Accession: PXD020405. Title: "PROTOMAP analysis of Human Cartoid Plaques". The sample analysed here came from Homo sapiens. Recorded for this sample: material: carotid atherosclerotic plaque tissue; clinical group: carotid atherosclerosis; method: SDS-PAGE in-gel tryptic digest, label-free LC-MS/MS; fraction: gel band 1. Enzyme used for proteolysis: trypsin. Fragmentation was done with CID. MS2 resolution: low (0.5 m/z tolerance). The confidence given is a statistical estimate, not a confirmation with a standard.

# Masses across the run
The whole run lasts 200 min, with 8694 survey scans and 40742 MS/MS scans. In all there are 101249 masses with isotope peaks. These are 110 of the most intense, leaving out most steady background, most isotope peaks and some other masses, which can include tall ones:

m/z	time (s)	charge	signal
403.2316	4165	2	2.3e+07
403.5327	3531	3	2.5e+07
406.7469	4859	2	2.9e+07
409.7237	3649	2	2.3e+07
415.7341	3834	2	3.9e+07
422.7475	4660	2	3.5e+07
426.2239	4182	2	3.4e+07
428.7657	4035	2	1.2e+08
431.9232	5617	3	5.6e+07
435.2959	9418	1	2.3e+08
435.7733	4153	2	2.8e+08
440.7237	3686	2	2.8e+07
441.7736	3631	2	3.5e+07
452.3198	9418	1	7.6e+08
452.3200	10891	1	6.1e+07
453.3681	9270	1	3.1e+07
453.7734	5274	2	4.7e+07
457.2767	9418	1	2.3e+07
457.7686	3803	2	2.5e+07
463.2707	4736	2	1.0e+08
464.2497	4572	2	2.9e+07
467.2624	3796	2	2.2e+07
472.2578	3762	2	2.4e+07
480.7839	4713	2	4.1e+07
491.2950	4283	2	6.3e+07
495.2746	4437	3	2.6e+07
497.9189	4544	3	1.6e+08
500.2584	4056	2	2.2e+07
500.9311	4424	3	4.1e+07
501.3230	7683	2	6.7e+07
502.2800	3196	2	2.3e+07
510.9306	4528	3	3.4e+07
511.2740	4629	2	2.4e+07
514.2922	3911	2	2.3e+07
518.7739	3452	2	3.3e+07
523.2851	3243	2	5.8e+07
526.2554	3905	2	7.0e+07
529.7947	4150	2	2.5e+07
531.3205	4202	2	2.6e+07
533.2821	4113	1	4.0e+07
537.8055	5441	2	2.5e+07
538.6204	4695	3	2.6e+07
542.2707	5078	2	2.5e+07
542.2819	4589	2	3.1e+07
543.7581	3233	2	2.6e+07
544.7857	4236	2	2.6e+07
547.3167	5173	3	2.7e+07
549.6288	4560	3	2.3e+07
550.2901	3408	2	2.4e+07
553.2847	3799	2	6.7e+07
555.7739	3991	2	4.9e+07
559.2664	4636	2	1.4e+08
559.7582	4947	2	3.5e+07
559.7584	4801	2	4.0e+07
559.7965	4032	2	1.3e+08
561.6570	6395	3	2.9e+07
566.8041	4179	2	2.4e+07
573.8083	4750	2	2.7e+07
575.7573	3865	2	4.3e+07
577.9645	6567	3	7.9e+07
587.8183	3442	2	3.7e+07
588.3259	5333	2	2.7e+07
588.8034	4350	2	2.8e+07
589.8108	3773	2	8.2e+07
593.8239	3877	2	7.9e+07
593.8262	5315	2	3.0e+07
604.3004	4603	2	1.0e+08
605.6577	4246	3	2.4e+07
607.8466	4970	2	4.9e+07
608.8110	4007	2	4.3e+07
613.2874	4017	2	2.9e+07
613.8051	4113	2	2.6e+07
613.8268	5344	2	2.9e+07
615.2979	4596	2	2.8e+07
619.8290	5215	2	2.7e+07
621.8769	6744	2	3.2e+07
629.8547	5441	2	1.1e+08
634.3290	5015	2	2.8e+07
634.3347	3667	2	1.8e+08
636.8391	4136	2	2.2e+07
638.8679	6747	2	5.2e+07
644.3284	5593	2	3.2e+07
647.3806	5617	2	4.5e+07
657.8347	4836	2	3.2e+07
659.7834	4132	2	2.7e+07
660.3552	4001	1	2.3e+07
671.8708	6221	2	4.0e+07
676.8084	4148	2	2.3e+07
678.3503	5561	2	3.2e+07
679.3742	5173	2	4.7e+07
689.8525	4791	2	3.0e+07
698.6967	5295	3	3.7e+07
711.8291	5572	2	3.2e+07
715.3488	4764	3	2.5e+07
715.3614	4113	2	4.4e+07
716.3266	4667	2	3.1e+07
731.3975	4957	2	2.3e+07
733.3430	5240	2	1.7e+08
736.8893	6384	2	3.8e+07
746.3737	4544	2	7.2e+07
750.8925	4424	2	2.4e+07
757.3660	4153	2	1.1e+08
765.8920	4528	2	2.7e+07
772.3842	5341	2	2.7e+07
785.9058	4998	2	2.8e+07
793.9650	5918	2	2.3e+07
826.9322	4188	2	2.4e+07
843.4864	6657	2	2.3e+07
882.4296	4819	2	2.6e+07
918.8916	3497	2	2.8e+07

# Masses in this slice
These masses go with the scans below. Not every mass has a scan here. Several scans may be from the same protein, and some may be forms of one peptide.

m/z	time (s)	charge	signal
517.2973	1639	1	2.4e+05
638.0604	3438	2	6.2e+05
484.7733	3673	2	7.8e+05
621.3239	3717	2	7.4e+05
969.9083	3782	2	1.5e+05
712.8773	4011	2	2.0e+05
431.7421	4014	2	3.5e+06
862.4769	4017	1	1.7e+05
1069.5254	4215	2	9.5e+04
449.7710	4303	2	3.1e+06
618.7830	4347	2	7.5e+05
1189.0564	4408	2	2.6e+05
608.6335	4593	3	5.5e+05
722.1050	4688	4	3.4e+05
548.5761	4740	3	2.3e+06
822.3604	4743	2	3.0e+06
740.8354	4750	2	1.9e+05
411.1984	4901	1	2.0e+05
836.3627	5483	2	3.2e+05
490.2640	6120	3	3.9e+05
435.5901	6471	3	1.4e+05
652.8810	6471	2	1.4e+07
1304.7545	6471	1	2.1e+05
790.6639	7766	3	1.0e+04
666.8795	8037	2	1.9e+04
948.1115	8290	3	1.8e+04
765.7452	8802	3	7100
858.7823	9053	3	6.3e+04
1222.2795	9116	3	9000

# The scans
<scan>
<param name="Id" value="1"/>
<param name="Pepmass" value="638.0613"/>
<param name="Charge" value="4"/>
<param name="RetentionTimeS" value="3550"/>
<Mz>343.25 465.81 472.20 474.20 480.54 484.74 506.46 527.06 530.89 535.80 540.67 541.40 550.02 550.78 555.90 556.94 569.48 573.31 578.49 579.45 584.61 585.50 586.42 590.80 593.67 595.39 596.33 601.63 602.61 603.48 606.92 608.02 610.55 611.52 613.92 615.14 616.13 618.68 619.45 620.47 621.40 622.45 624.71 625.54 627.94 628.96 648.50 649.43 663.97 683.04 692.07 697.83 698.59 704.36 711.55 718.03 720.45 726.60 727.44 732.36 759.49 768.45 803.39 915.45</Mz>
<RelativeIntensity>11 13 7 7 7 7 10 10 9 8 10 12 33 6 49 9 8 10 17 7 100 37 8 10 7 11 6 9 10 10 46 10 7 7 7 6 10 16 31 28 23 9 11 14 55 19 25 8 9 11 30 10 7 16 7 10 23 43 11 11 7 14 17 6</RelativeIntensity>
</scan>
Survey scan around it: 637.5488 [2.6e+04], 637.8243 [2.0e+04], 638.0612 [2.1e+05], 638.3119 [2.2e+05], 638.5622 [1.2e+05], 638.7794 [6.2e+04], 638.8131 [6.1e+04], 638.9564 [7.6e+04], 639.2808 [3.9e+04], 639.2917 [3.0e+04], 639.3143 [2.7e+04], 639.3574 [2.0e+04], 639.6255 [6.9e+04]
Call: GDTGAKGEP[+15.9949]GP[+15.9949]VGVQGPP[+15.9949]GPAGEEGKR
ID confidence: 35%
Runners-up: none close
Ion assignments:
584.61  y12^2
648.50  y13^2
697.83  y14^2
726.60  y15^2
484.74  y15^3
550.02  b12^2
578.49  b13^2
627.94  b14^2
692.07  b15^2
720.45  b16^2
343.25  y3-NH3
472.20  y4-NH3

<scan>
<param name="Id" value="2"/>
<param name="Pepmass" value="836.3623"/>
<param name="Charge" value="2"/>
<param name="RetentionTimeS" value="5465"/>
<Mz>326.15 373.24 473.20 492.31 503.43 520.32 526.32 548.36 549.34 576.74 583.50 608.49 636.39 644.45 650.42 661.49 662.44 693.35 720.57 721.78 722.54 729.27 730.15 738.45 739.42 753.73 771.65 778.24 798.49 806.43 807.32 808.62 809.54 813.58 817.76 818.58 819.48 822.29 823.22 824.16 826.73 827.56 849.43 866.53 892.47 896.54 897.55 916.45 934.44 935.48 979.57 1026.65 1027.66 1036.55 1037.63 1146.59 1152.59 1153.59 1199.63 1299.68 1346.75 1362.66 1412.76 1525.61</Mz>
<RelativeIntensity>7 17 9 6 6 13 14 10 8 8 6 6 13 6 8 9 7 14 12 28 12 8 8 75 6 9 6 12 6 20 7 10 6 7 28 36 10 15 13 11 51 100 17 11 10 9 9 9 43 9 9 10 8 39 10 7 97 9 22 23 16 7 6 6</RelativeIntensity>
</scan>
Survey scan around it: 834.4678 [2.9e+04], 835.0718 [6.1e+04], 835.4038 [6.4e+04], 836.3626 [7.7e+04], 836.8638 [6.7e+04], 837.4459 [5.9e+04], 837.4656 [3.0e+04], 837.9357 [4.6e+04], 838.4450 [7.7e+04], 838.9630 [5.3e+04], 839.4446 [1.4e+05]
Call: [+27.9949]-HC[+57.0215]FYGLQPDSEYK
ID confidence: 85%
Runners-up: none close
Ion assignments:
526.32  y4
738.45  y6
866.53  y7
979.57  y8
1036.55  y9
1199.63  y10
1346.75  y11
326.15  b2
473.20  b3
636.39  b4
693.35  b5
806.43  b6
934.44  b7
1146.59  b9
1362.66  b11
1525.61  b12
849.43  y7-NH3
916.45  b7-H2O
827.56  precursor-H2O^2
739.42  y6 13C
807.32  b6 13C
935.48  b7 13C
1037.63  y9 13C

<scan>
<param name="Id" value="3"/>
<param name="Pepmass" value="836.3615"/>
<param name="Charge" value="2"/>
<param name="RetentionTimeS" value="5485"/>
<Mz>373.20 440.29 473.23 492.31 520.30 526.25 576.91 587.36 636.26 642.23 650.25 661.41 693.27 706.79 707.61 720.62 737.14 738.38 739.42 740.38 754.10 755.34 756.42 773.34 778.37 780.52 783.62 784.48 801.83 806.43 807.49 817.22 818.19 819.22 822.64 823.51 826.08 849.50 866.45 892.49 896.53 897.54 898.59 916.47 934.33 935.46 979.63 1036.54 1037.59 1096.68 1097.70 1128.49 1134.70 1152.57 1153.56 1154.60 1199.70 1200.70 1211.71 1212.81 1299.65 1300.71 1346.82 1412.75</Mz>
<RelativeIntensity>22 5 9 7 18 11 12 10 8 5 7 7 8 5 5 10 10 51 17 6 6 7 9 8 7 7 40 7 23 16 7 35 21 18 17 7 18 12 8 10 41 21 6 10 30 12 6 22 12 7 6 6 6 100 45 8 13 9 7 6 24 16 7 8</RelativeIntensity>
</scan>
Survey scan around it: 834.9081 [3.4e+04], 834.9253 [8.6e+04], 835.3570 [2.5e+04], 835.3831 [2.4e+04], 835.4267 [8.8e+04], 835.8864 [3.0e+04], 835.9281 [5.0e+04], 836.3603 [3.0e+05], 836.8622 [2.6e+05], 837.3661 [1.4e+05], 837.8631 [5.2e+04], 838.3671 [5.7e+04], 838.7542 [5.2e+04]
The same precursor as scan 2 and at about the same time. Shared peaks include scan 2's b7, y4, y6, y7, y8, y9, y10 and y11.
Call: [+27.9949]-HC[+57.0215]FYGLQPDSEYK
ID confidence: 85%
Runners-up: none close
Ion assignments:
526.25  y4
738.38  y6
866.45  y7
979.63  y8
1036.54  y9
1199.70  y10
1346.82  y11
754.10  y12^2
473.23  b3
636.26  b4
693.27  b5
806.43  b6
934.33  b7
849.50  y7-NH3
916.47  b7-H2O
1128.49  b9-H2O
778.37  a6
739.42  y6 13C
807.49  b6 13C
935.46  b7 13C
1037.59  y9 13C
1200.70  y10 13C

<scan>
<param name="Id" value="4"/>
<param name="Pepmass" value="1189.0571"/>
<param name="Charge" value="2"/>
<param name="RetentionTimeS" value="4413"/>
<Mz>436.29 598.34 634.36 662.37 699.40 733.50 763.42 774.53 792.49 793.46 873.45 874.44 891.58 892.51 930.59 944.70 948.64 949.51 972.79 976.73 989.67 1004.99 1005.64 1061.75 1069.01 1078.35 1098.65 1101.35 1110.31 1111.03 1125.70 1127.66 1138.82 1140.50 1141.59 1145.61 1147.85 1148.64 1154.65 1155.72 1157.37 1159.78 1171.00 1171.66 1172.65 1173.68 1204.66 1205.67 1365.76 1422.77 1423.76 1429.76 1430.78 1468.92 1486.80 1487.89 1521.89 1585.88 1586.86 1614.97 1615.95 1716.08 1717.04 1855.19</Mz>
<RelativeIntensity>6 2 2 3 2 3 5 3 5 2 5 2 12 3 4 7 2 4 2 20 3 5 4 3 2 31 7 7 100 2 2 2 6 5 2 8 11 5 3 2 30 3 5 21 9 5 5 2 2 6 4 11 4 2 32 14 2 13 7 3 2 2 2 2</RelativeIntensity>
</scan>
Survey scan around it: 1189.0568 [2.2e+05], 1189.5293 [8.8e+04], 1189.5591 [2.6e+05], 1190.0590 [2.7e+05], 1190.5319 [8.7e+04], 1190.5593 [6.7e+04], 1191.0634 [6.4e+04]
Call: TGPP[+15.9949]GPP[+15.9949]GVVGPQGPTGETGPM[+15.9949]GER
ID confidence: 50%
Runners-up: TGPP[+15.9949]GPP[+15.9949]GVVGPQGPTGETGP[+15.9949]MGER - 20%
The fragments leave the site open.
Ion assignments, assuming the first:
662.37  y6
763.42  y7
892.51  y8
949.51  y9
1147.85  y11
1204.66  y12
1429.76  y14
1486.80  y15
1585.88  y16
976.73  y20^2
1061.75  y22^2
1110.31  y23^2
1138.82  y24^2
792.49  b9
891.58  b10
948.64  b11
1173.68  b13
1614.97  b18
1716.08  b19
774.53  b9-H2O
873.45  b10-H2O
930.59  b11-H2O
793.46  b9 13C
1205.67  y12 13C
1430.78  y14 13C
1487.89  y15 13C
1615.95  b18 13C
1717.04  b19 13C

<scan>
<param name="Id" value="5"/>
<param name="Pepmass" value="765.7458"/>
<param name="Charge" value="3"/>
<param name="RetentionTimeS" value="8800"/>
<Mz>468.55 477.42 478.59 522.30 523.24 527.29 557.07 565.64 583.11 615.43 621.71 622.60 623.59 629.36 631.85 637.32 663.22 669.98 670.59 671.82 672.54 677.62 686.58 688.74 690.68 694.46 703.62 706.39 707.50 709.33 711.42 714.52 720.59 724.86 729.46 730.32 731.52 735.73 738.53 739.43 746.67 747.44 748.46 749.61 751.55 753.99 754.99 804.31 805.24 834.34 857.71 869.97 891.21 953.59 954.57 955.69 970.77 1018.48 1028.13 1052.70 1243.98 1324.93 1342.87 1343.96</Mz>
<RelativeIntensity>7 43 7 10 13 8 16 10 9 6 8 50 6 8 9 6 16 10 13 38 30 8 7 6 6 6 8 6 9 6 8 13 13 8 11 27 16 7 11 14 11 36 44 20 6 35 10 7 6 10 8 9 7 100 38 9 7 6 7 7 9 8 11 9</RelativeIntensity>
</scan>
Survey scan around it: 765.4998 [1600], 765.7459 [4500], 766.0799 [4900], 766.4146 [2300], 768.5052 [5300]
Call: EILTTAGPFTVLVPSVSSFSSR
ID confidence: 90%
Runners-up: none close
Ion assignments:
670.59  y6
953.59  y9
477.42  y9^2
1052.70  y10
834.34  y16^2
970.77  y19^2
629.36  b6
686.58  b7
1243.98  b12
622.60  b12^2
1342.87  b13
671.82  b13^2
720.59  b14^2
751.55  y7-H2O
557.07  b11-H2O^2
1324.93  b13-H2O
663.22  b13-H2O^2
954.57  y9 13C
1343.96  b13 13C

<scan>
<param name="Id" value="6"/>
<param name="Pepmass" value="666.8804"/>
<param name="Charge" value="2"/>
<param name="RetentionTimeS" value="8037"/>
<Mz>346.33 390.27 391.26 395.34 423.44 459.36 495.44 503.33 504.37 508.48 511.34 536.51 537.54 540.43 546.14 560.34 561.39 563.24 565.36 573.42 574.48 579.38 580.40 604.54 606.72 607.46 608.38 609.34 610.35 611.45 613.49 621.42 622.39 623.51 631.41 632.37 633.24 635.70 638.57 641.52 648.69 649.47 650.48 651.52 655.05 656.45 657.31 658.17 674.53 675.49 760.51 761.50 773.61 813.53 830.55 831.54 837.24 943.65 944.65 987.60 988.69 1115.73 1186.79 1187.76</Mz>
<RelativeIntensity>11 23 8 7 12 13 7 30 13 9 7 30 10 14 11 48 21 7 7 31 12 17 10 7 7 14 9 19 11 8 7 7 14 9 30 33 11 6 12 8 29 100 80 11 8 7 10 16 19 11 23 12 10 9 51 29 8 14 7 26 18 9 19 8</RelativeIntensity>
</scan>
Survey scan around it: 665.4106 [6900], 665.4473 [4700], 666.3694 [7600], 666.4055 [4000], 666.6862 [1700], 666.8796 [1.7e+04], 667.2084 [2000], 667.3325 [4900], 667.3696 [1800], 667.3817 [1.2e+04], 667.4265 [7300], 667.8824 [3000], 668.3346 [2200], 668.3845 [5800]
Call: [+27.9949]-TLFLGVTNLQAK
ID confidence: 90%
Runners-up: none close
Ion assignments:
346.33  y3
459.36  y4
573.42  y5
674.53  y6
773.61  y7
830.55  y8
943.65  y9
546.14  y10^2
390.27  b3
503.33  b4
560.34  b5
760.51  b7
987.60  b9
1115.73  b10
656.45  y6-H2O
813.53  y8-NH3
641.52  b6-H2O
1186.79  b11 or y11-NH3
658.17  precursor-H2O^2
391.26  b3 13C
504.37  b4 13C
561.39  b5 13C
574.48  y5 13C
761.50  b7 13C
831.54  y8 13C
944.65  y9 13C
988.69  b9 13C

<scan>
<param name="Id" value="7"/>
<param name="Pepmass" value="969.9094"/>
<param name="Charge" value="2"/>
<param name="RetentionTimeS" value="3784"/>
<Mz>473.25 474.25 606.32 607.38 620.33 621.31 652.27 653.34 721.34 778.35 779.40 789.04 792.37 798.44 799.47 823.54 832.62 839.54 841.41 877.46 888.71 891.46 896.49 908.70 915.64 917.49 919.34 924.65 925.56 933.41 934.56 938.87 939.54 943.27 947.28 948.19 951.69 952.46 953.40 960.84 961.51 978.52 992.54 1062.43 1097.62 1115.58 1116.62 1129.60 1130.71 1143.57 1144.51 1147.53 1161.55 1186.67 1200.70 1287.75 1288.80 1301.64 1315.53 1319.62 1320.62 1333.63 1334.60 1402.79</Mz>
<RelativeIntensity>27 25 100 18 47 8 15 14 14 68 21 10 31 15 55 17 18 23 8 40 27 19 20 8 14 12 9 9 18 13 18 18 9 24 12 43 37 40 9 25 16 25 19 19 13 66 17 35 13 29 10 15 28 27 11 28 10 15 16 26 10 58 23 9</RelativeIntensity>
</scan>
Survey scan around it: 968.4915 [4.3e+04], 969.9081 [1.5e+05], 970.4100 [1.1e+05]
Call: TC[+71.0371]TC[+57.0215]DTAHTVGDGLTC[+57.0215]R
ID confidence: 90%
Runners-up: none close
Ion assignments:
606.32  y5
721.34  y6
778.35  y7
877.46  y8
978.52  y9
1115.58  y10
1186.67  y11
1287.75  y12
1402.79  y13
832.62  y15^2
652.27  b5
1062.43  b9
1161.55  b10
1333.63  b12
1143.57  b10-H2O
1315.53  b12-H2O
933.41  a8
960.84  precursor-H2O^2
607.38  y5 13C
779.40  y7 13C
1116.62  y10 13C
1144.51  b10-H2O 13C
1288.80  y12 13C
1334.60  b12 13C

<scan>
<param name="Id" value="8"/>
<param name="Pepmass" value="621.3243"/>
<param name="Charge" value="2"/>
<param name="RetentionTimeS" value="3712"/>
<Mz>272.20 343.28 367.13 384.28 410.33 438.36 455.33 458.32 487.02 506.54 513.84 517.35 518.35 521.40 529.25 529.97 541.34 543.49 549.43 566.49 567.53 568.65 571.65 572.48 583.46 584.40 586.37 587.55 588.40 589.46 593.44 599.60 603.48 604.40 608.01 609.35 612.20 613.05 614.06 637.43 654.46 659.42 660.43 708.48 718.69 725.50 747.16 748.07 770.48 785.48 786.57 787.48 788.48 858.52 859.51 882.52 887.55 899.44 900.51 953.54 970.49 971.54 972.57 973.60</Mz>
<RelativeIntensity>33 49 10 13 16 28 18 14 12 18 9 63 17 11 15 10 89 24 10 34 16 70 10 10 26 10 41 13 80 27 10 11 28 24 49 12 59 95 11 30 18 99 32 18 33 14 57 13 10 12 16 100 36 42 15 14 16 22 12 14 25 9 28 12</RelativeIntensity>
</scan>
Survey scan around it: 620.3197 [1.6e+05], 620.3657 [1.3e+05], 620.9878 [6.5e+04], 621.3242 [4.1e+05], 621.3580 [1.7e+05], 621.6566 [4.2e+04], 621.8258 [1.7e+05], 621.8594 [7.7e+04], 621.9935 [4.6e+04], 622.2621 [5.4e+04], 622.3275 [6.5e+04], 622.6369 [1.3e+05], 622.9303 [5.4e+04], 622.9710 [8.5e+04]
Call: VGLNAQAAC[+71.0371]APR
ID confidence: 90%
Runners-up: none close
Ion assignments:
272.20  y2
343.28  y3
517.35  y4
588.40  y5
659.42  y6
787.48  y7
858.52  y8
972.57  y9
487.02  y9^2
543.49  y10^2
384.28  b4
455.33  b5
583.46  b6
654.46  b7
725.50  b8
899.44  b9
970.49  b10
770.48  y7-NH3
438.36  b5-NH3
637.43  b7-NH3
708.48  b8-NH3
882.52  b9-NH3
953.54  b10-NH3
612.20  precursor-H2O^2
518.35  y4 13C
584.40  b6 13C
589.46  y5 13C
660.43  y6 13C
788.48  y7 13C
859.51  y8 13C
900.51  b9 13C
971.54  b10 13C
973.60  y9 13C

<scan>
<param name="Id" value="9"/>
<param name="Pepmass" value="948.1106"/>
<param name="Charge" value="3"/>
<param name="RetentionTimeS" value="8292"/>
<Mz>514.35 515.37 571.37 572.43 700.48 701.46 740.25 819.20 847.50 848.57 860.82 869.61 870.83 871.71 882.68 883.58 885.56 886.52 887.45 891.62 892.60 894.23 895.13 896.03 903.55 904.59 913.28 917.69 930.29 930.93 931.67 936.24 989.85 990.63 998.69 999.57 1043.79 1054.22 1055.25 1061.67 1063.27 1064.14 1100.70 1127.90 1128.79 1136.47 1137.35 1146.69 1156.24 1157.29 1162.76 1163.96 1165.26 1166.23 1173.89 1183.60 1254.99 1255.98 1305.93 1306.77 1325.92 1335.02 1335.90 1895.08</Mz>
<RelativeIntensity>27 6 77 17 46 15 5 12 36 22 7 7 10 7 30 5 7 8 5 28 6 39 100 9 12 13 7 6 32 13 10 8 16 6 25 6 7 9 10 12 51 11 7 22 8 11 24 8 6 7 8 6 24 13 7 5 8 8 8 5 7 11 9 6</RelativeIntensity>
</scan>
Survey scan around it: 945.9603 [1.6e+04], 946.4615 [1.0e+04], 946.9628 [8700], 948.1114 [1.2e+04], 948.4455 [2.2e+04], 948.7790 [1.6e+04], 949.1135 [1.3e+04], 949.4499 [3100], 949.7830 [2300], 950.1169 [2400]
Call: not identified

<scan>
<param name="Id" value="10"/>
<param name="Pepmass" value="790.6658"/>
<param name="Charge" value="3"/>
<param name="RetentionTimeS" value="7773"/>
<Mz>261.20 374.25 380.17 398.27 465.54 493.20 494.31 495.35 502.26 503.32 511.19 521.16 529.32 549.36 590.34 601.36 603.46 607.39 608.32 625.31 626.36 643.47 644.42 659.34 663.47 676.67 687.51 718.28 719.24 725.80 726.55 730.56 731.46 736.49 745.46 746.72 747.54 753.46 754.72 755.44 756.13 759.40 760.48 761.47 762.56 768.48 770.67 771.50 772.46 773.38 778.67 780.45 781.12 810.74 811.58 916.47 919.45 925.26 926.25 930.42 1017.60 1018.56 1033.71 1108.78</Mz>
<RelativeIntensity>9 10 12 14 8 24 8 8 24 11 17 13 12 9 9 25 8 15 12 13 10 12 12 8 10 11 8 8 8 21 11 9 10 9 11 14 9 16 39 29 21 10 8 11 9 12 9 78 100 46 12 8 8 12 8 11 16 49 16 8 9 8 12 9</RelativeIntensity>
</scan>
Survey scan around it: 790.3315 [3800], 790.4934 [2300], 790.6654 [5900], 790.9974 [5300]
Call: VC[+57.0215]TC[+57.0215]PPGFGGDGFSC[+57.0215]YGDIFR via the M+1 peak
ID confidence: 90%
Runners-up: none close
Ion assignments:
607.39  y5
930.42  y7
1017.60  y8
725.80  y13^2
925.26  y17^2
521.16  b4
772.46  b7
919.45  b8
603.46  b12^2
753.46  y6-NH3
687.51  a6
590.34  y5-NH3 or a5
773.38  b7 13C

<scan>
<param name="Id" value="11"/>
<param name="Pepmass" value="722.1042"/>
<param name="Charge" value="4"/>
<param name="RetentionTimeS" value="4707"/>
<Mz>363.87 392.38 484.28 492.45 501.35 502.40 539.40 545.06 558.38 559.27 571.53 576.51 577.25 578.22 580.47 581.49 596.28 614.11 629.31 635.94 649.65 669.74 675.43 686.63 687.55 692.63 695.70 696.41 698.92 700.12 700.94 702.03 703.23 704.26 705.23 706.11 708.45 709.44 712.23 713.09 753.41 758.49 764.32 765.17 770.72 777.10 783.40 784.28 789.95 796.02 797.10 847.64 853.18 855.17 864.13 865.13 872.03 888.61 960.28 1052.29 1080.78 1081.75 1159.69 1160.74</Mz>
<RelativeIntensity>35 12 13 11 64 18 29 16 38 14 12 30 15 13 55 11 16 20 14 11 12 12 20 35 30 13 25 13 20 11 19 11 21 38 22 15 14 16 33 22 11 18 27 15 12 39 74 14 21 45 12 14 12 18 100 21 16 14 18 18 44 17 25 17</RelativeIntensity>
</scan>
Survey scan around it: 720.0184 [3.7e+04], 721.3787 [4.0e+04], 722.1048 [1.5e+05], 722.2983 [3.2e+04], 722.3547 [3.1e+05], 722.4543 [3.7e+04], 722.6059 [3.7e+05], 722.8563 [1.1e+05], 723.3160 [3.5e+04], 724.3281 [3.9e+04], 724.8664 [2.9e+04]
Call: GLTGPIGPP[+15.9949]GPAGAP[+15.9949]GDKGESGP[+15.9949]SGPAGPTGAR
ID confidence: 30%
Runners-up: none close
Ion assignments:
501.35  y5
558.38  y6
629.31  y7
363.87  y8^2
783.40  y9
392.38  y9^2
492.45  y11^2
864.13  y19^2
576.51  y19^3
539.40  b6
1159.69  b14
1052.29  b24^2
1080.78  b25^2
484.28  y5-NH3
708.45  y8-H2O
709.44  y8-NH3
675.43  b8-H2O or y23^3
502.40  y5 13C
559.27  y6 13C
784.28  y9 13C
1160.74  b14 13C

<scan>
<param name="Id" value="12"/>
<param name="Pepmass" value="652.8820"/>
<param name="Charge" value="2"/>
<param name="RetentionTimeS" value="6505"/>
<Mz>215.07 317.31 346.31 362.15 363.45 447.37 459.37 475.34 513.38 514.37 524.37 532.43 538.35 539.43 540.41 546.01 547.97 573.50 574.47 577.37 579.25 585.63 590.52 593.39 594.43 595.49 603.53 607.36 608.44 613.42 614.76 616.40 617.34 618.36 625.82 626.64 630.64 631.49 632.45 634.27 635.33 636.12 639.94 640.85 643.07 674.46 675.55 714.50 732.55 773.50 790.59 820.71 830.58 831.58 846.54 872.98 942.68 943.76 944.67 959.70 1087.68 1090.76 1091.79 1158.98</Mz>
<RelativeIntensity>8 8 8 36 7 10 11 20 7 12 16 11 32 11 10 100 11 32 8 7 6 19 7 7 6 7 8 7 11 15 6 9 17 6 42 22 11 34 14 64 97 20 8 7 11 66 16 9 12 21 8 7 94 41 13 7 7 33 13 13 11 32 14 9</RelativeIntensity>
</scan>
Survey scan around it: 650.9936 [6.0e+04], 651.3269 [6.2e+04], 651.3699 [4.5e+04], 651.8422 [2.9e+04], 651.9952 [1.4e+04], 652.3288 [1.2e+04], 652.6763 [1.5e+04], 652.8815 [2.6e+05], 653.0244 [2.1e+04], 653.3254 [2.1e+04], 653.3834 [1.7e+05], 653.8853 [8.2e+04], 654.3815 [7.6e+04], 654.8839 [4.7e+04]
Compared with scan 6, the neutral mass is about 28.00 Da lighter. Shared peaks include that scan's y3, y4, y5, y6, y7, y8, y9 and y10^2. Moved by the same mass: that scan's b3 to 362.15, b4 to 475.34, b5 to 532.43, b7 to 732.55, b9 to 959.70.
Call: TLFLGVTNLQAK
ID confidence: 99%
Runners-up: none close
Ion assignments:
346.31  y3
459.37  y4
573.50  y5
674.46  y6
773.50  y7
830.58  y8
943.76  y9
1090.76  y10
546.01  y10^2
362.15  b3
475.34  b4
532.43  b5
631.49  b6
732.55  b7
846.54  b8
959.70  b9
1087.68  b10
514.37  b5-H2O
613.42  b6-H2O
714.50  b7-H2O
942.68  b9-NH3
447.37  a4
603.53  a6
574.47  y5 13C
632.45  b6 13C
675.55  y6 13C
831.58  y8 13C
944.67  y9 13C
1091.79  y10 13C

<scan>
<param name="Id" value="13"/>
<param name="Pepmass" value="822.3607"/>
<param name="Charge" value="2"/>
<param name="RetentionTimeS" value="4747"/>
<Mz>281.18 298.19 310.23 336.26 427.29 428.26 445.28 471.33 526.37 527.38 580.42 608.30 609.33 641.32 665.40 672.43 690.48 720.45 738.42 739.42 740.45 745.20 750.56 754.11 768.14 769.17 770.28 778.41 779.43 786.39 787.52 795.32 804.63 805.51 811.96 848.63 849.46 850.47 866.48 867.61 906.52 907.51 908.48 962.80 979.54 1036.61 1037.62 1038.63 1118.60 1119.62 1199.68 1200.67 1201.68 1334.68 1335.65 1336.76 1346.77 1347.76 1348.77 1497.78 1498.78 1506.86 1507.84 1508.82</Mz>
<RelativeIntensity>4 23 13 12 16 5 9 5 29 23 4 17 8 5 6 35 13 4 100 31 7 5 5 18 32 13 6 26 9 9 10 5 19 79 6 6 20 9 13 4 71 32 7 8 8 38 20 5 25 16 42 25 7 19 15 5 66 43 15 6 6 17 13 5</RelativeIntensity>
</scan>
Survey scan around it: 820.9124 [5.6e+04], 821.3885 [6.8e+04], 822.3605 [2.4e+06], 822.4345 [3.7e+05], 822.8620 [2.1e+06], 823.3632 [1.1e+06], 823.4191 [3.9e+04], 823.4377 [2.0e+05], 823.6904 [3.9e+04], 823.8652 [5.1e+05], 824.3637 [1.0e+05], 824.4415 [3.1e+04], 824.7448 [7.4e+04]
Relative to scan 3, the neutral mass is about 28.00 Da lighter. Recurring here: that scan's y4, y6, y7, y8, y9, y10, y11 and y12^2. Shifted by that mass: that scan's b3 to 445.28, b4 to 608.30, b5 to 665.40, b6 to 778.41, b7 to 906.52.
Call: HC[+57.0215]FYGLQPDSEYK
ID confidence: 99%
Runners-up: none close
Ion assignments:
310.23  y2
526.37  y4
641.32  y5
738.42  y6
866.48  y7
979.54  y8
1036.61  y9
1199.68  y10
1346.77  y11
1506.86  y12
754.11  y12^2
298.19  b2
445.28  b3
608.30  b4
665.40  b5
778.41  b6
906.52  b7
1118.60  b9
1334.68  b11
1497.78  b12
720.45  y6-H2O
848.63  y7-H2O
849.46  y7-NH3
281.18  b2-NH3
427.29  b3-H2O
580.42  a4
609.33  b4 13C
739.42  y6 13C
779.43  b6 13C
850.47  y7-NH3 13C
867.61  y7 13C
907.51  b7 13C
1037.62  y9 13C
1119.62  b9 13C
1200.67  y10 13C
1335.65  b11 13C
1347.76  y11 13C
1498.78  b12 13C
1507.84  y12 13C

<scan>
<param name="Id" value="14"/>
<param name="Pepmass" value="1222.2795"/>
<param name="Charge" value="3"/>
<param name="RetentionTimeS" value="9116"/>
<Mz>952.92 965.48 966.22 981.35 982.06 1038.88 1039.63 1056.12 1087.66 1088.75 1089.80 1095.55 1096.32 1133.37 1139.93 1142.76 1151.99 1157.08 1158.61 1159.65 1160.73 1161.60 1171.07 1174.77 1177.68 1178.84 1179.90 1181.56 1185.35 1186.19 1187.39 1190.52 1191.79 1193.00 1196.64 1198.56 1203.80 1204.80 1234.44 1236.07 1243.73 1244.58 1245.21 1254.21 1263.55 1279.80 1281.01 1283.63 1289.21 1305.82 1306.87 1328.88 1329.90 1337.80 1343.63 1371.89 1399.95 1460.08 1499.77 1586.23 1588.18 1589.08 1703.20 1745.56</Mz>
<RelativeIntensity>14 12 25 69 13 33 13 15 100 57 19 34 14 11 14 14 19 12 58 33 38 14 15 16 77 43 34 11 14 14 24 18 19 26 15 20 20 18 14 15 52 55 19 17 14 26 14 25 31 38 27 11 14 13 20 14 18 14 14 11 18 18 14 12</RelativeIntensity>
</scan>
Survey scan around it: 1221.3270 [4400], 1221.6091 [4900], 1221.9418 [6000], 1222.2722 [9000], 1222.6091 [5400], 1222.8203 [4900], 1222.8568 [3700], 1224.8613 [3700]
Call: FETILENC[+57.0215]GLPSILDGPGPFTVFAPSNEAVDSLR via the M+2 peak
ID confidence: 80%
Runners-up: FETILEN[+0.9840]C[+57.0215]GLPSILDGPGPFTVFAPSNEAVDSLR via the M+1 peak - 5%
Deamidation and a 13C precursor both add about 1 Da.
Ion assignments, assuming the first:
1087.66  y10
1158.61  y11
1305.82  y12
952.92  y18^2
981.35  y19^2
1038.88  y20^2
1151.99  y22^2
1243.73  y24^2
1177.68  b10
1371.89  b26-H2O^2
1088.75  y10 13C
1159.65  y11 13C
1178.84  b10 13C
1306.87  y12 13C

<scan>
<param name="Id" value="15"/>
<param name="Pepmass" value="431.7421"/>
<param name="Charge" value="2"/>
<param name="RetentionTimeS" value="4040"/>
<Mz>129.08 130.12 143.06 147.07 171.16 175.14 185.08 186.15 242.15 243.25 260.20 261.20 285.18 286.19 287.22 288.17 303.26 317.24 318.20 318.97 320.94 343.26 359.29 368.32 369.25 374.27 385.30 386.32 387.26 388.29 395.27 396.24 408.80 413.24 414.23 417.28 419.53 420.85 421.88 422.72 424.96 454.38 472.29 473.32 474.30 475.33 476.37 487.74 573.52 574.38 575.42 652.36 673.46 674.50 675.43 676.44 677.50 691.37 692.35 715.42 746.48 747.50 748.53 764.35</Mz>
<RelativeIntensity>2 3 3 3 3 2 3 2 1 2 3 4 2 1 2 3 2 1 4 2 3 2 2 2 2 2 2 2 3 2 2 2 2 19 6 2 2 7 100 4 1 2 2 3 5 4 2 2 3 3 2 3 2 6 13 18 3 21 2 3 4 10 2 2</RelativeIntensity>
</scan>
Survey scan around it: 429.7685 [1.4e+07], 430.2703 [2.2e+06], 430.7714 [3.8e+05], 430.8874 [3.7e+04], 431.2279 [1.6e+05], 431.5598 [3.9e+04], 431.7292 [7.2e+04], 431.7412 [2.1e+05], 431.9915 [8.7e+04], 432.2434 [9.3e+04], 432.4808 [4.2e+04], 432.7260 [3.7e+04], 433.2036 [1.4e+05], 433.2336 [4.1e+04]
Call: WSNSKLK
ID confidence: 90%
Runners-up: none close
Ion assignments:
147.07  y1
260.20  y2
676.44  y6
130.12  y1-NH3
243.25  y2-NH3
677.50  y6 13C

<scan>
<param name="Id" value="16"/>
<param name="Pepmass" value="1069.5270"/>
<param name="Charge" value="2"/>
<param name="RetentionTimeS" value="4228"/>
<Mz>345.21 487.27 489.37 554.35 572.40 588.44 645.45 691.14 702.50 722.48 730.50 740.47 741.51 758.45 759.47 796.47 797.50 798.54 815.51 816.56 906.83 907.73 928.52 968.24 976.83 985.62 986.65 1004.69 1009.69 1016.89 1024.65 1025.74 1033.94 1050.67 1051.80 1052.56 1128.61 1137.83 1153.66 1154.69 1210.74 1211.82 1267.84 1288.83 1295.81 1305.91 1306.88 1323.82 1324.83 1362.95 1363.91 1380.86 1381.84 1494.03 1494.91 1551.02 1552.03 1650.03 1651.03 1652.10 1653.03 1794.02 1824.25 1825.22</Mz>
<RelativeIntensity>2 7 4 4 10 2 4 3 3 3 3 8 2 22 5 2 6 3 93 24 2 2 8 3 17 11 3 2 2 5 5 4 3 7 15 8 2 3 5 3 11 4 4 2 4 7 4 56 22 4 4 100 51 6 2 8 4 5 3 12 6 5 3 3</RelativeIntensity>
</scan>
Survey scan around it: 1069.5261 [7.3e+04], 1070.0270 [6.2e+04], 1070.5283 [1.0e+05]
Call: GEKGDTGLP[+15.9949]GPQGIP[+15.9949]GGVGSP[+15.9949]GR
ID confidence: 75%
Runners-up: none close
Ion assignments:
345.21  y3
489.37  y5
702.50  y8
815.51  y9
985.62  y11
1267.84  y14
1380.86  y15
691.14  y15^2
1652.10  y18
976.83  y21^2
487.27  b5
758.45  b8
1153.66  b12
1323.82  b14
1650.03  b18
1794.02  b20
797.50  y9-H2O
1362.95  y15-H2O
740.47  b8-H2O
1305.91  b14-H2O
730.50  a8
1295.81  a14
1210.74  y13 or b13
759.47  b8 13C
816.56  y9 13C
986.65  y11 13C
1154.69  b12 13C
1324.83  b14 13C
1381.84  y15 13C
1651.03  b18 13C
1653.03  y18 13C

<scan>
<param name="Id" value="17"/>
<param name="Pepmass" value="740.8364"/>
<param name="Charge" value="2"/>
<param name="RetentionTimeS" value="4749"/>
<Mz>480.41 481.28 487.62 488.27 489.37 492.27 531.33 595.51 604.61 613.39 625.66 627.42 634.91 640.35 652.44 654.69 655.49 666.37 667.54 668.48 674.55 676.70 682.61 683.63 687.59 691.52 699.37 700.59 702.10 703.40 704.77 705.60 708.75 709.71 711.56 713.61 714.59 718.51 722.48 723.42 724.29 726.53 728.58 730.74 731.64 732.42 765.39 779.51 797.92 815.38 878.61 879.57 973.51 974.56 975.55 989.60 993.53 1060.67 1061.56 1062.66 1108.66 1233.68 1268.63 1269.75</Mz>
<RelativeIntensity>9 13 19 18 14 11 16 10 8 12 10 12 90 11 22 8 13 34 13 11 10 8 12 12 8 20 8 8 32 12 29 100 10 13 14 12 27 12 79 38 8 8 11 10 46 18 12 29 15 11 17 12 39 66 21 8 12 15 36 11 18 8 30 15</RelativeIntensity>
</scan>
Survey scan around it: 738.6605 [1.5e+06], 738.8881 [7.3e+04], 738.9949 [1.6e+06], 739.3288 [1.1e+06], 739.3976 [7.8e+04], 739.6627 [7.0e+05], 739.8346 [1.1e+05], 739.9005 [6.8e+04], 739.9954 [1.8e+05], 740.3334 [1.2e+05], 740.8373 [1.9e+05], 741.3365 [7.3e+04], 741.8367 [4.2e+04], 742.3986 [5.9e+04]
Call: VLC[+57.0215]DDVIC[+71.0371]DETK
ID confidence: 90%
Runners-up: none close
Ion assignments:
492.27  y4
666.37  y5
779.51  y6
878.61  y7
993.53  y8
1108.66  y9
1268.63  y10
634.91  y10^2
691.52  y11^2
488.27  b4
815.38  b7
989.60  b8
1233.68  b10
731.64  precursor-H2O^2
667.54  y5 13C
879.57  y7 13C
1269.75  y10 13C

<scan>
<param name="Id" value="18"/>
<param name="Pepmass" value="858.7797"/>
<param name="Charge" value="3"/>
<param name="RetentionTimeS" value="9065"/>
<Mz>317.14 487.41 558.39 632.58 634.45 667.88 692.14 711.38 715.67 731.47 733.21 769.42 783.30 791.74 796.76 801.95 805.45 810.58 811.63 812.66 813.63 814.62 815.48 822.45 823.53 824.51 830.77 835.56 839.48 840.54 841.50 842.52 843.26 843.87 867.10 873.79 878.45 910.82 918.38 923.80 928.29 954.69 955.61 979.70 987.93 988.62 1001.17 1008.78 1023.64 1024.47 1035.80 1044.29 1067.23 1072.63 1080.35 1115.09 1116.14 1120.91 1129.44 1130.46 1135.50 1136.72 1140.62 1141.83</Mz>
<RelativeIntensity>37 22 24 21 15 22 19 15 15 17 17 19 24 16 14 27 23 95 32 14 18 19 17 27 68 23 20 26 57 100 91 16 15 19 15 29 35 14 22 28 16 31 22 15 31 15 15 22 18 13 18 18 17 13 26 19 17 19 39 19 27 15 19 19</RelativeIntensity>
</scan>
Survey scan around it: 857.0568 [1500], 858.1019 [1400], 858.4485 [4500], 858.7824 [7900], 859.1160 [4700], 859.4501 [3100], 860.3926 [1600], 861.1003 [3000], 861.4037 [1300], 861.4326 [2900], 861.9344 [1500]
Call: AVSSAIAQLLGEVAQGNENYAGIAAR via the M+1 peak
ID confidence: 75%
Runners-up: AVSSAIAQLLGEVAQGN[+0.9840]ENYAGIAAR - 5%
Ion assignments, assuming the first:
317.14  y3
487.41  y5
558.39  y6
835.56  y8
1135.50  y11
632.58  y12^2
667.88  y13^2
810.58  y16^2
867.10  y17^2
923.80  y18^2
987.93  y19^2
1115.09  y22^2
954.69  b10
1140.62  b12
805.45  b17^2
1008.78  b20^2
1044.29  b21^2
1072.63  b22^2
1129.44  b23^2
823.53  b9-H2O
824.51  b9-H2O 13C
955.61  b10 13C

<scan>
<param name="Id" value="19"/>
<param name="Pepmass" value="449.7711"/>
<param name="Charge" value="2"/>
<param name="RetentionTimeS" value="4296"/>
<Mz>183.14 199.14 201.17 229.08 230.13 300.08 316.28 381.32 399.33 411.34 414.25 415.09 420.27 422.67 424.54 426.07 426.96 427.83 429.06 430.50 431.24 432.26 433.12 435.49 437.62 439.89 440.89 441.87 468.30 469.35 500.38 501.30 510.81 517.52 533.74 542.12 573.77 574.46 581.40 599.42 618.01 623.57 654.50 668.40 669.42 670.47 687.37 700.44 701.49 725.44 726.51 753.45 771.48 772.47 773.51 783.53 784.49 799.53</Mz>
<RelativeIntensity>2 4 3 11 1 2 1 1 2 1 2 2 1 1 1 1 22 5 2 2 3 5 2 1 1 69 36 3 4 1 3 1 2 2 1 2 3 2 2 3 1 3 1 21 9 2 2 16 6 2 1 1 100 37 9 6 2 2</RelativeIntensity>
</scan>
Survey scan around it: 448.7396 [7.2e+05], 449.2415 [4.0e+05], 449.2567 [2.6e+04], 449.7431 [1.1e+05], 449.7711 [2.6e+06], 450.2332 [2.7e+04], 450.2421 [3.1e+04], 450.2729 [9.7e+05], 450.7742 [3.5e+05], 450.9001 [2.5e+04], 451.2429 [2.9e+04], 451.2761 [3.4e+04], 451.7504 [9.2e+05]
Call: RLETVALP
ID confidence: 60%
Runners-up: none close
Ion assignments:
229.08  y2
599.42  b5
783.53  b7
581.40  b5-H2O
784.49  b7 13C

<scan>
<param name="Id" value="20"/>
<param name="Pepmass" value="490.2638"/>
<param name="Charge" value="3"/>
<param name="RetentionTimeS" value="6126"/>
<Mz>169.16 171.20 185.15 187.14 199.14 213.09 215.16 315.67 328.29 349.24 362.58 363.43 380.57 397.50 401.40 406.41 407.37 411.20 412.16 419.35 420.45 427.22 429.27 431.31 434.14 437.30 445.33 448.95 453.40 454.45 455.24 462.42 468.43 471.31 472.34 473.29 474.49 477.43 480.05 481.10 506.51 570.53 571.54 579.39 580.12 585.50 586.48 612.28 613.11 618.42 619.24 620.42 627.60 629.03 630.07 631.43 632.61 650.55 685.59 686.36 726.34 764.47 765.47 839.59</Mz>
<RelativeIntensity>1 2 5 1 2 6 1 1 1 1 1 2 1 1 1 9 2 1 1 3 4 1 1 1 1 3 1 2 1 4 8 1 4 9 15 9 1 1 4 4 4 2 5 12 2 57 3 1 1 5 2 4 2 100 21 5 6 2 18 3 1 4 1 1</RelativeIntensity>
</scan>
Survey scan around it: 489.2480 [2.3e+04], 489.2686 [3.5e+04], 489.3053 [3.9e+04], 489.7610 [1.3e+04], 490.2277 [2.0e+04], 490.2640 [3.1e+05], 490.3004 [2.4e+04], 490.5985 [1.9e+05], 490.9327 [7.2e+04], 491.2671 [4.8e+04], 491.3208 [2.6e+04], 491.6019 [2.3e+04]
Call: VLDFHNLPDGITK
ID confidence: 98%
Runners-up: none close
Ion assignments:
571.54  y10^2
629.03  y11^2
685.59  y12^2
213.09  b2
185.15  a2

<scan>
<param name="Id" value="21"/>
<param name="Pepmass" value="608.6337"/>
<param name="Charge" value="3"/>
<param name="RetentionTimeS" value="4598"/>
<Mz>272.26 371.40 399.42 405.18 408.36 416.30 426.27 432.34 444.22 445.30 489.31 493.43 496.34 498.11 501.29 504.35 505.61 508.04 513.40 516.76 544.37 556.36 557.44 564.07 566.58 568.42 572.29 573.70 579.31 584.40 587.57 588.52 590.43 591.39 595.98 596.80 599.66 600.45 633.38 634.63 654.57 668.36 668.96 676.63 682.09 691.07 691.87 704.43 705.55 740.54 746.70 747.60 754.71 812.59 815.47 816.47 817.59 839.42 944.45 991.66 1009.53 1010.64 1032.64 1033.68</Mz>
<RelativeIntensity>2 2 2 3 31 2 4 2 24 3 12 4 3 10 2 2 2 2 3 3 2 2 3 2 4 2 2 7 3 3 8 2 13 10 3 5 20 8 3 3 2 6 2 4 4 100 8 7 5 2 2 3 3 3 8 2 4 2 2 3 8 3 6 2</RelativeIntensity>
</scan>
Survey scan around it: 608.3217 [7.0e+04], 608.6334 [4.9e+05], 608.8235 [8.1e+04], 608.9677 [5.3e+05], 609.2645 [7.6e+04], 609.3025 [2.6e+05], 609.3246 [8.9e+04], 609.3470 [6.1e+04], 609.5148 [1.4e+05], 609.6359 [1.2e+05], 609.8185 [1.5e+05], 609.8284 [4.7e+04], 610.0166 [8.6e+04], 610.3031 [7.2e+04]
Call: GDTGLP[+15.9949]GPQGIP[+15.9949]GGVGSP[+15.9949]GR
ID confidence: 40%
Runners-up: none close
Ion assignments:
432.34  y4
489.31  y5
815.47  y9
408.36  y9^2
493.43  y11^2
691.07  y15^2
747.60  y16^2
444.22  b5
839.42  b9
1009.53  b11
590.43  b13^2
426.27  b5-H2O
445.30  b5 13C
1010.64  b11 13C

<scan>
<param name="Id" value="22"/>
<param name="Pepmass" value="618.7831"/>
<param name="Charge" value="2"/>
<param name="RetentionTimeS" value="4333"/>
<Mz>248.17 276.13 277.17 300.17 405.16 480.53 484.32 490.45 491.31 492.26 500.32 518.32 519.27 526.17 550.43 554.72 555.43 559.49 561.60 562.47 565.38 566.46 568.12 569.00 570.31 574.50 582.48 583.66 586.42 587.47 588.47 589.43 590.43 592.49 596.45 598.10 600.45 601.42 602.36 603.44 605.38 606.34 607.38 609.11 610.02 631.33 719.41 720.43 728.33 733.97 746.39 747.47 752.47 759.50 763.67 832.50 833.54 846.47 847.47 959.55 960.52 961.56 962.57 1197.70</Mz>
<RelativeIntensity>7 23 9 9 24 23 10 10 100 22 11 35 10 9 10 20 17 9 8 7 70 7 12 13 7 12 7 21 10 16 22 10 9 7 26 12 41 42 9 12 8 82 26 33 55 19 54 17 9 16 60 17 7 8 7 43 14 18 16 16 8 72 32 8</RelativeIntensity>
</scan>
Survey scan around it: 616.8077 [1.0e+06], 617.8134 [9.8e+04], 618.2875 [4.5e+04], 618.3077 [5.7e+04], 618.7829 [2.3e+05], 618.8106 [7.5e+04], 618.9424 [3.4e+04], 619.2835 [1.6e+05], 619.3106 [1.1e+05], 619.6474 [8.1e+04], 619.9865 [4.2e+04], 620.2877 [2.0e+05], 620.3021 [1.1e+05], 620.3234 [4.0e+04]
Call: TC[+71.0371]ELLDPC[+57.0215]SK
ID confidence: 90%
Runners-up: none close
Ion assignments:
491.31  y4
606.34  y5
719.41  y6
832.50  y7
961.56  y8
276.13  b2
405.16  b3
518.32  b4
631.33  b5
746.39  b6
500.32  b4-H2O
728.33  b6-H2O
248.17  a2
610.02  precursor-H2O^2
492.26  y4 13C
519.27  b4 13C
607.38  y5 13C
720.43  y6 13C
747.47  b6 13C
833.54  y7 13C
962.57  y8 13C

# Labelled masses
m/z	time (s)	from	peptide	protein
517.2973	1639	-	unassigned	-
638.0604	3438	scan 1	GDTGAKGEP[+15.9949]GP[+15.9949]VGVQGPP[+15.9949]GPAGEEGKR (only a guess)	COL1A1, if the peptide is right
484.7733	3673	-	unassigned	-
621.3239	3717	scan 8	VGLNAQAAC[+71.0371]APR	NES
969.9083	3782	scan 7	TC[+71.0371]TC[+57.0215]DTAHTVGDGLTC[+57.0215]R	STAB1
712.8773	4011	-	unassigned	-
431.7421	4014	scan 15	WSNSKLK	C1S
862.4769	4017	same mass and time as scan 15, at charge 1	WSNSKLK	C1S
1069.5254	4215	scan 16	GEKGDTGLP[+15.9949]GPQGIP[+15.9949]GGVGSP[+15.9949]GR (uncertain)	COL14A1, if the peptide is right
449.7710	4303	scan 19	RLETVALP (uncertain)	MACF1, if the peptide is right
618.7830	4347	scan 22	TC[+71.0371]ELLDPC[+57.0215]SK	STAB1
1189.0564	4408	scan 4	TGPP[+15.9949]GPP[+15.9949]GVVGPQGPTGETGPM[+15.9949]GER (uncertain)	COL5A1, if the peptide is right
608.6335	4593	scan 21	GDTGLP[+15.9949]GPQGIP[+15.9949]GGVGSP[+15.9949]GR (only a guess)	COL14A1, if the peptide is right
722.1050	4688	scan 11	GLTGPIGPP[+15.9949]GPAGAP[+15.9949]GDKGESGP[+15.9949]SGPAGPTGAR (only a guess)	COL1A1, if the peptide is right
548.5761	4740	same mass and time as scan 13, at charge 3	HC[+57.0215]FYGLQPDSEYK	COL14A1
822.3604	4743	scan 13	HC[+57.0215]FYGLQPDSEYK	COL14A1
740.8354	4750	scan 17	VLC[+57.0215]DDVIC[+71.0371]DETK	COL1A1
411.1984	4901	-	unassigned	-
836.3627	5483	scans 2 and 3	[+27.9949]-HC[+57.0215]FYGLQPDSEYK	COL14A1
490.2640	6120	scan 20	VLDFHNLPDGITK	COL5A1
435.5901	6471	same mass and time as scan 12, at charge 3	TLFLGVTNLQAK	COL14A1
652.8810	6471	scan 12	TLFLGVTNLQAK	COL14A1
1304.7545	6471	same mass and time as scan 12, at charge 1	TLFLGVTNLQAK	COL14A1
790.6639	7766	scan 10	VC[+57.0215]TC[+57.0215]PPGFGGDGFSC[+57.0215]YGDIFR via the M+1 peak	STAB1
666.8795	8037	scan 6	[+27.9949]-TLFLGVTNLQAK	COL14A1
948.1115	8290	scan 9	unassigned	-
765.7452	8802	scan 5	EILTTAGPFTVLVPSVSSFSSR	STAB1
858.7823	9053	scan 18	AVSSAIAQLLGEVAQGNENYAGIAAR via the M+1 peak (uncertain)	TLN1, if the peptide is right
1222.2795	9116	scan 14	FETILENC[+57.0215]GLPSILDGPGPFTVFAPSNEAVDSLR via the M+2 peak (uncertain)	STAB1

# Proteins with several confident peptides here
- Scans 2, 3, 6, 12 and 13: 2 peptides of Collagen alpha-1(XIV) chain (COL14A1, Q05707). These scans cover residues 917-928 and 972-984 of its 1796 residues. Scans 16 and 21 may belong here too.
- Scans 5, 7, 10, 14 and 22: 5 peptides of Stabilin-1 (STAB1, Q9NY15). These scans cover residues 389-410, 522-555, 973-993, 1537-1546 and 1566-1582 of its 2570 residues.